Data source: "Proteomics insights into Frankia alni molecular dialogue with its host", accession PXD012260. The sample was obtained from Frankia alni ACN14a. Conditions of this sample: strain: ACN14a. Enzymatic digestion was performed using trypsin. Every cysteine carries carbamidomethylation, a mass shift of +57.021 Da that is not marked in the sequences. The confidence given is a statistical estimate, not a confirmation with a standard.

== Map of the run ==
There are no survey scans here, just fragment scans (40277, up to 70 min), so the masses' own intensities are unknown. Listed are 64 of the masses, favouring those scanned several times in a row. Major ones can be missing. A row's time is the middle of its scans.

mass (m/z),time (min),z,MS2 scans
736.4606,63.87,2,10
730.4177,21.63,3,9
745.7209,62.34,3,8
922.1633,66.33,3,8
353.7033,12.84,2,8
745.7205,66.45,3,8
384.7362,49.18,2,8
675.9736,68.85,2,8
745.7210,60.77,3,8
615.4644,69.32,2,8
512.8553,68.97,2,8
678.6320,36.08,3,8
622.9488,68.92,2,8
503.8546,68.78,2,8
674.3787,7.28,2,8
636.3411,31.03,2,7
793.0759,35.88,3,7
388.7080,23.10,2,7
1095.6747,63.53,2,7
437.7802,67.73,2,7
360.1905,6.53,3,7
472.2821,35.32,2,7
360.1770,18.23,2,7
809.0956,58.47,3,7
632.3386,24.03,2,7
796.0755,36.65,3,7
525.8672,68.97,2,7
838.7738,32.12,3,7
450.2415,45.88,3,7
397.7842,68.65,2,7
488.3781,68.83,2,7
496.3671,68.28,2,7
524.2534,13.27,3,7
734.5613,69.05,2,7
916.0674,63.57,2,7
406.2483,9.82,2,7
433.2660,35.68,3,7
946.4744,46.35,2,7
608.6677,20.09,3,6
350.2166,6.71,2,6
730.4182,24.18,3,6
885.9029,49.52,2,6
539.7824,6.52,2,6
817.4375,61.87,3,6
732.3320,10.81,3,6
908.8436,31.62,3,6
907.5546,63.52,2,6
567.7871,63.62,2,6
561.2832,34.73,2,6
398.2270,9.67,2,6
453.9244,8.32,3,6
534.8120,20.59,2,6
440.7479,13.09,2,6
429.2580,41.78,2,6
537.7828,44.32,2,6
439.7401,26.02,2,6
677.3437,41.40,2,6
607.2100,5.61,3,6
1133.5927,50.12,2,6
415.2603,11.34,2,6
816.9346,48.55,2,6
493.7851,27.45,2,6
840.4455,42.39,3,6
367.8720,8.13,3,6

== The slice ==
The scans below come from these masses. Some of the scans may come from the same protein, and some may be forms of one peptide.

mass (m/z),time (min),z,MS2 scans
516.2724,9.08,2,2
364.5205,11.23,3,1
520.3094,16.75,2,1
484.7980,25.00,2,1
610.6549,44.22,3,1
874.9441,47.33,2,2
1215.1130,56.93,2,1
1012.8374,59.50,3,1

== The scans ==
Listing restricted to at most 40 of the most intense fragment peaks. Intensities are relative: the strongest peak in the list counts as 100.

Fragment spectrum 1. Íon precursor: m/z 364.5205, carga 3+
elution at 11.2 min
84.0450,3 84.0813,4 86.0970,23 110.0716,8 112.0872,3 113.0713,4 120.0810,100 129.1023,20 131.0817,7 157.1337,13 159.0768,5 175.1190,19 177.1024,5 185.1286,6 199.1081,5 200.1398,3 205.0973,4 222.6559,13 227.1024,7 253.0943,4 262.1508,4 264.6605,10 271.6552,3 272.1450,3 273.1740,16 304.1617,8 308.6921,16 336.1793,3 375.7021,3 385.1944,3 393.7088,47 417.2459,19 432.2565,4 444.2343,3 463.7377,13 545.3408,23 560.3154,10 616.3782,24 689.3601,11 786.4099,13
Interpreted peaks:
- 175.1190: y_1 +R
- 304.1617: y_2 +E
- 432.2565: y_3 +K
- 560.3154: y_4 +Q
- 689.3601: y_5 +E
- 786.4099: y_6 +P
- 393.7088: y_6++
- 444.2343: y_7++ +T
- 205.0973: b_2 +FG
- 271.6552: y_4-H2O++
- 272.1450: y_4-NH3++
- 336.1793: y_5-H2O++
- 463.7377: y_8-H2O++
- 177.1024: a_2
- 131.0817: GT-CO internal
- 159.0768: GT internal
- 199.1081: TP internal
- 227.1024: PE internal
- 84.0450: immonium E-H2O
- 84.0813: immonium K-NH3
- 112.0872: immonium R-NH3
- 120.0810: immonium F
Top hit: FGTPEQKER
Estimated confidence: secure
From: Acyl-CoA dehydrogenase (FRAAL3561, Q0RJV6)

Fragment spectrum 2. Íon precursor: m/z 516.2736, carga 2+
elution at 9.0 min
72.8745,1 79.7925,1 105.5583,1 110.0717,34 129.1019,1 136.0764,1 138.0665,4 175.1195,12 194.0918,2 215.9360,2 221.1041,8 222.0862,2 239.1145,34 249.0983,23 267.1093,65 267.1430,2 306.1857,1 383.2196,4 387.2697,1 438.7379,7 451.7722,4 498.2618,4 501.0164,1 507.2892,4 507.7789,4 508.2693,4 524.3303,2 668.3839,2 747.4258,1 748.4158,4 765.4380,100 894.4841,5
Interpreted peaks:
- 175.1195: y_1 +R
- 387.2697: y_3 +LV
- 306.1857: y_5++ +HS
- 668.3839: y_6 +G
- 765.4380: y_7 +P
- 383.2196: y_7++
- 894.4841: y_8 +E
- 267.1093: b_2 +HE
- 747.4258: y_7-H2O
- 748.4158: y_7-NH3
- 438.7379: y_8-H2O++
- 249.0983: b_2-H2O
- 239.1145: a_2
- 110.0717: immonium H
Top hit: HEPGHSLVR
Estimated confidence: secure
From: Acyl-CoA dehydrogenase (FRAAL3561, Q0RJV6)

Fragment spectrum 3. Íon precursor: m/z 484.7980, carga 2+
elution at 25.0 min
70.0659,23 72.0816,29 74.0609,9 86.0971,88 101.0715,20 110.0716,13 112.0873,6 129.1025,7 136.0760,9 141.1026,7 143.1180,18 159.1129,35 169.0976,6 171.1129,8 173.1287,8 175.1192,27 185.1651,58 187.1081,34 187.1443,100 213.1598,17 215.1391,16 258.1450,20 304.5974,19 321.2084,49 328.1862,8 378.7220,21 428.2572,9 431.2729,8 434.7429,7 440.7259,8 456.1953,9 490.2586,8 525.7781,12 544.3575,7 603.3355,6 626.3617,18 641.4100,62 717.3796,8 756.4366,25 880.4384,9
Interpreted peaks:
- 175.1192: y_1 +R
- 431.2729: y_3 +KQ
- 544.3575: y_4 +L
- 641.4100: y_5 +P
- 321.2084: y_5++
- 756.4366: y_6 +D
- 378.7220: y_6++
- 428.2572: y_7++ +V
- 213.1598: b_2 +IV
- 328.1862: b_3 +D
- 185.1651: a_2
- 70.0659: immonium P
- 72.0816: immonium V
- 86.0971: immonium L/I
- 101.0715: immonium Q
- 112.0873: immonium R-NH3
Top hit: IVDPLKQR
Estimated confidence: secure
From: Acyl-CoA dehydrogenase (FRAAL3561, Q0RJV6)

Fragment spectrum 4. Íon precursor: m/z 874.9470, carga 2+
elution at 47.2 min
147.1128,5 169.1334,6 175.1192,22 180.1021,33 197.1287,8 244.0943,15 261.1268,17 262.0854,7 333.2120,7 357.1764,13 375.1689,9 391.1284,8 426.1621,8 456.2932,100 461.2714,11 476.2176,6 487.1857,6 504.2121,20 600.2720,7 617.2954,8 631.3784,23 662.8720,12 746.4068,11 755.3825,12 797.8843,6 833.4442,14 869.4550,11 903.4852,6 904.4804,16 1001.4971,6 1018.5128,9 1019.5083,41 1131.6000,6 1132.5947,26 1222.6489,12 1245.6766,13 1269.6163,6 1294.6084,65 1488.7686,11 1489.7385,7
Interpreted peaks:
- 147.1128: y_1 +K
- 333.2120: y_3 +SV
- 461.2714: y_5 +GA
- 631.3784: y_7 +GL
- 903.4852: y_10 +ASN
- 1018.5128: y_11 +D
- 1131.6000: y_12 +I
- 261.1268: b_2 +LM(ox)
- 375.1689: b_3 +N
- 504.2121: b_4 +E
- 617.2954: b_5 +L
- 1001.4971: y_11-NH3
- 197.1287: b_2-CH4SO
- 487.1857: b_4-NH3
- 600.2720: b_5-NH3
- 1269.6163: b_12-H2O
- 476.2176: a_4
- 357.1764: NEL internal
- 391.1284: M(ox)NE internal
- 904.4804: y_10 13C
- 1019.5083: y_11 13C
- 1132.5947: y_12 13C
Top hit: LM(ox)NELIDASNGLGASVK via the M+1 peak
Estimated confidence: probable
From: Small ribosomal subunit protein uS7 (rpsG, Q0RRS5)

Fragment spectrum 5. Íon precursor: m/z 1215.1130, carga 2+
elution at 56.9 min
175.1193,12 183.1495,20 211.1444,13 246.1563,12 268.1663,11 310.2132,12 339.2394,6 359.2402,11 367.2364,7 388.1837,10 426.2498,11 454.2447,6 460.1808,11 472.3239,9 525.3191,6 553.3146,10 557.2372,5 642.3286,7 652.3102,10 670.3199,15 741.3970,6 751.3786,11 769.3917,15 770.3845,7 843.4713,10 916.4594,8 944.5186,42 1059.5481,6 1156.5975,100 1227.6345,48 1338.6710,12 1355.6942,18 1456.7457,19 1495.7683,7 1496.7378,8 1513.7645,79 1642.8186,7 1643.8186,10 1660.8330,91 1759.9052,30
Interpreted peaks:
- 175.1193: y_1 +R
- 246.1563: y_2 +A
- 359.2402: y_3 +I
- 472.3239: y_4 +I
- 843.4713: y_8
- 944.5186: y_9 +T
- 1059.5481: y_10 +D
- 1156.5975: y_11 +P
- 1227.6345: y_12 +A
- 1355.6942: y_13 +Q
- 1456.7457: y_14 +T
- 1513.7645: y_15 +G
- 1660.8330: y_16 +F
- 1759.9052: y_17 +V
- 460.1808: b_4
- 557.2372: b_5 +P
- 670.3199: b_6 +I
- 769.3917: b_7 +V
- 916.4594: b_8 +F
- 1338.6710: y_13-NH3
- 1496.7378: y_15-NH3
- 1642.8186: y_16-H2O
- 1643.8186: y_16-NH3
- 652.3102: b_6-H2O
- 751.3786: b_7-H2O
- 642.3286: a_6
- 741.3970: a_7
- 183.1495: PI-CO internal
- 211.1444: PI internal
- 268.1663: GPI internal
- 310.2132: PIV internal
- 367.2364: GPIV internal
- 454.2447: WGPI internal
Top hit: TDWGPIVFGTQAPDTGNAEIIAR
Estimated confidence: secure
From: Acyl-CoA dehydrogenase (FRAAL3561, Q0RJV6)

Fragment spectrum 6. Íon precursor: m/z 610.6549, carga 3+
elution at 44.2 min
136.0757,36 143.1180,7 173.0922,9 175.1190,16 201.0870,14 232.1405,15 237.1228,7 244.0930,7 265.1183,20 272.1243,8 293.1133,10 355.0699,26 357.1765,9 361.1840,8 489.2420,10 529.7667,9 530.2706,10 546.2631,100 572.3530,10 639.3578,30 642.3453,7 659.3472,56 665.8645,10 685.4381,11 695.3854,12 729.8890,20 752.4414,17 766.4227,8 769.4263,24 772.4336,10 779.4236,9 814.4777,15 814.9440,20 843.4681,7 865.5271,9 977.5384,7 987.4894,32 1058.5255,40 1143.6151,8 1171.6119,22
Interpreted peaks:
- 175.1190: y_1 +R
- 232.1405: y_2 +G
- 361.1840: y_3 +E
- 489.2420: y_4 +Q
- 546.2631: y_5 +G
- 659.3472: y_6 +L
- 772.4336: y_7 +L
- 843.4681: y_8 +A
- 769.4263: y_15++
- 293.1133: b_2 +YE
- 987.4894: b_9
- 1058.5255: b_10 +A
- 529.7667: b_10++
- 1171.6119: b_11 +L
- 265.1183: a_2
- 1143.6151: a_11
- 136.0757: immonium Y
- 530.2706: b_10++ 13C
Top hit: YEGVRVPADALLGQEGR
Estimated confidence: secure
From: Acyl-CoA dehydrogenase (FRAAL3561, Q0RJV6)

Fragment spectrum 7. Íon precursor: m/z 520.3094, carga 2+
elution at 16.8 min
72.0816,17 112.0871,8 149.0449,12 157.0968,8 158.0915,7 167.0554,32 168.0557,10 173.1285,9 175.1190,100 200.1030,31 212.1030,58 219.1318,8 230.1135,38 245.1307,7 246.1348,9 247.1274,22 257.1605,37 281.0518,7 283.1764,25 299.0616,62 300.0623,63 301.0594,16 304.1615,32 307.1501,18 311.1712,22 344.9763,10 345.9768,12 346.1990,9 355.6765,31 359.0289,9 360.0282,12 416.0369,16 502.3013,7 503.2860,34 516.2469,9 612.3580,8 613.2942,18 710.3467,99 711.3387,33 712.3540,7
Interpreted peaks:
- 175.1190: y_1 +R
- 612.3580: b_6
- 158.0915: y_1-NH3
- 72.0816: immonium V
- 112.0871: immonium R-NH3
Top hit: LVDRAGRPR
Estimated confidence: outside chance
From: Integral membrane protein (FRAAL1290, Q0RR71), if the peptide is right

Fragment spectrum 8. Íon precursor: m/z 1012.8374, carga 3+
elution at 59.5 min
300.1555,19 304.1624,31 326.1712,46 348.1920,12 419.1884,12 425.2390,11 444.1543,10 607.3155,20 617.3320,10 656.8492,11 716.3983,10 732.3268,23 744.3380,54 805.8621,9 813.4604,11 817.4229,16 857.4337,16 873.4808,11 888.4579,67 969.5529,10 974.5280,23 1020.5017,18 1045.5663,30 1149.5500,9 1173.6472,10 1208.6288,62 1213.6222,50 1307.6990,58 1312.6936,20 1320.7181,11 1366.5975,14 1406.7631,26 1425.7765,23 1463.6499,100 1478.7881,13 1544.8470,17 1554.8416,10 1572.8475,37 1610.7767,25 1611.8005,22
Interpreted peaks:
- 304.1624: y_2 +ER
- 419.1884: y_3 +D
- 857.4337: y_7
- 1020.5017: y_8 +Y
- 1149.5500: y_9 +E
- 1366.5975: y_11 +GC
- 1463.6499: y_12 +P
- 732.3268: y_12++
- 805.8621: y_13++ +F
- 817.4229: b_7
- 888.4579: b_8 +A
- 1213.6222: b_11 +PLD
- 607.3155: b_11++
- 1312.6936: b_12 +V
- 656.8492: b_12++
- 1425.7765: b_13 +L
- 1572.8475: b_14 +F
- 1554.8416: b_14-H2O
- 1544.8470: a_14
- 300.1555: EVA internal
- 326.1712: PLD internal
- 425.2390: PLDV internal
- 444.1543: PGCE internal
Top hit: AFVRDEVAPLDVLFPGCEYLPLDDER via the M+1 peak
Estimated confidence: secure
From: Acyl-CoA dehydrogenase (FRAAL3561, Q0RJV6)

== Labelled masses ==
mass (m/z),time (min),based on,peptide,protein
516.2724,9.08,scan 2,HEPGHSLVR,Acyl-CoA dehydrogenase (Q0RJV6)
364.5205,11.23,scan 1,FGTPEQKER,Acyl-CoA dehydrogenase (Q0RJV6)
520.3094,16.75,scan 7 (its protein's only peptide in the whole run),LVDRAGRPR (only a guess),"Integral membrane protein (Q0RR71), if the peptide is right (rests on one peptide)"
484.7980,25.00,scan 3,IVDPLKQR,Acyl-CoA dehydrogenase (Q0RJV6)
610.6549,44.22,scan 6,YEGVRVPADALLGQEGR,Acyl-CoA dehydrogenase (Q0RJV6)
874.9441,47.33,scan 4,LM(ox)NELIDASNGLGASVK via the M+1 peak,rpsG
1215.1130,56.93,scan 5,TDWGPIVFGTQAPDTGNAEIIAR,Acyl-CoA dehydrogenase (Q0RJV6)
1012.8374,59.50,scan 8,AFVRDEVAPLDVLFPGCEYLPLDDER via the M+1 peak,Acyl-CoA dehydrogenase (Q0RJV6)

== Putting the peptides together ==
- Scans 1, 2, 3, 5, 6 and 8: 6 peptides of Acyl-CoA dehydrogenase (FRAAL3561, Q0RJV6). These scans cover residues 20-45, 48-55, 90-121 and 220-245 of its 442 residues.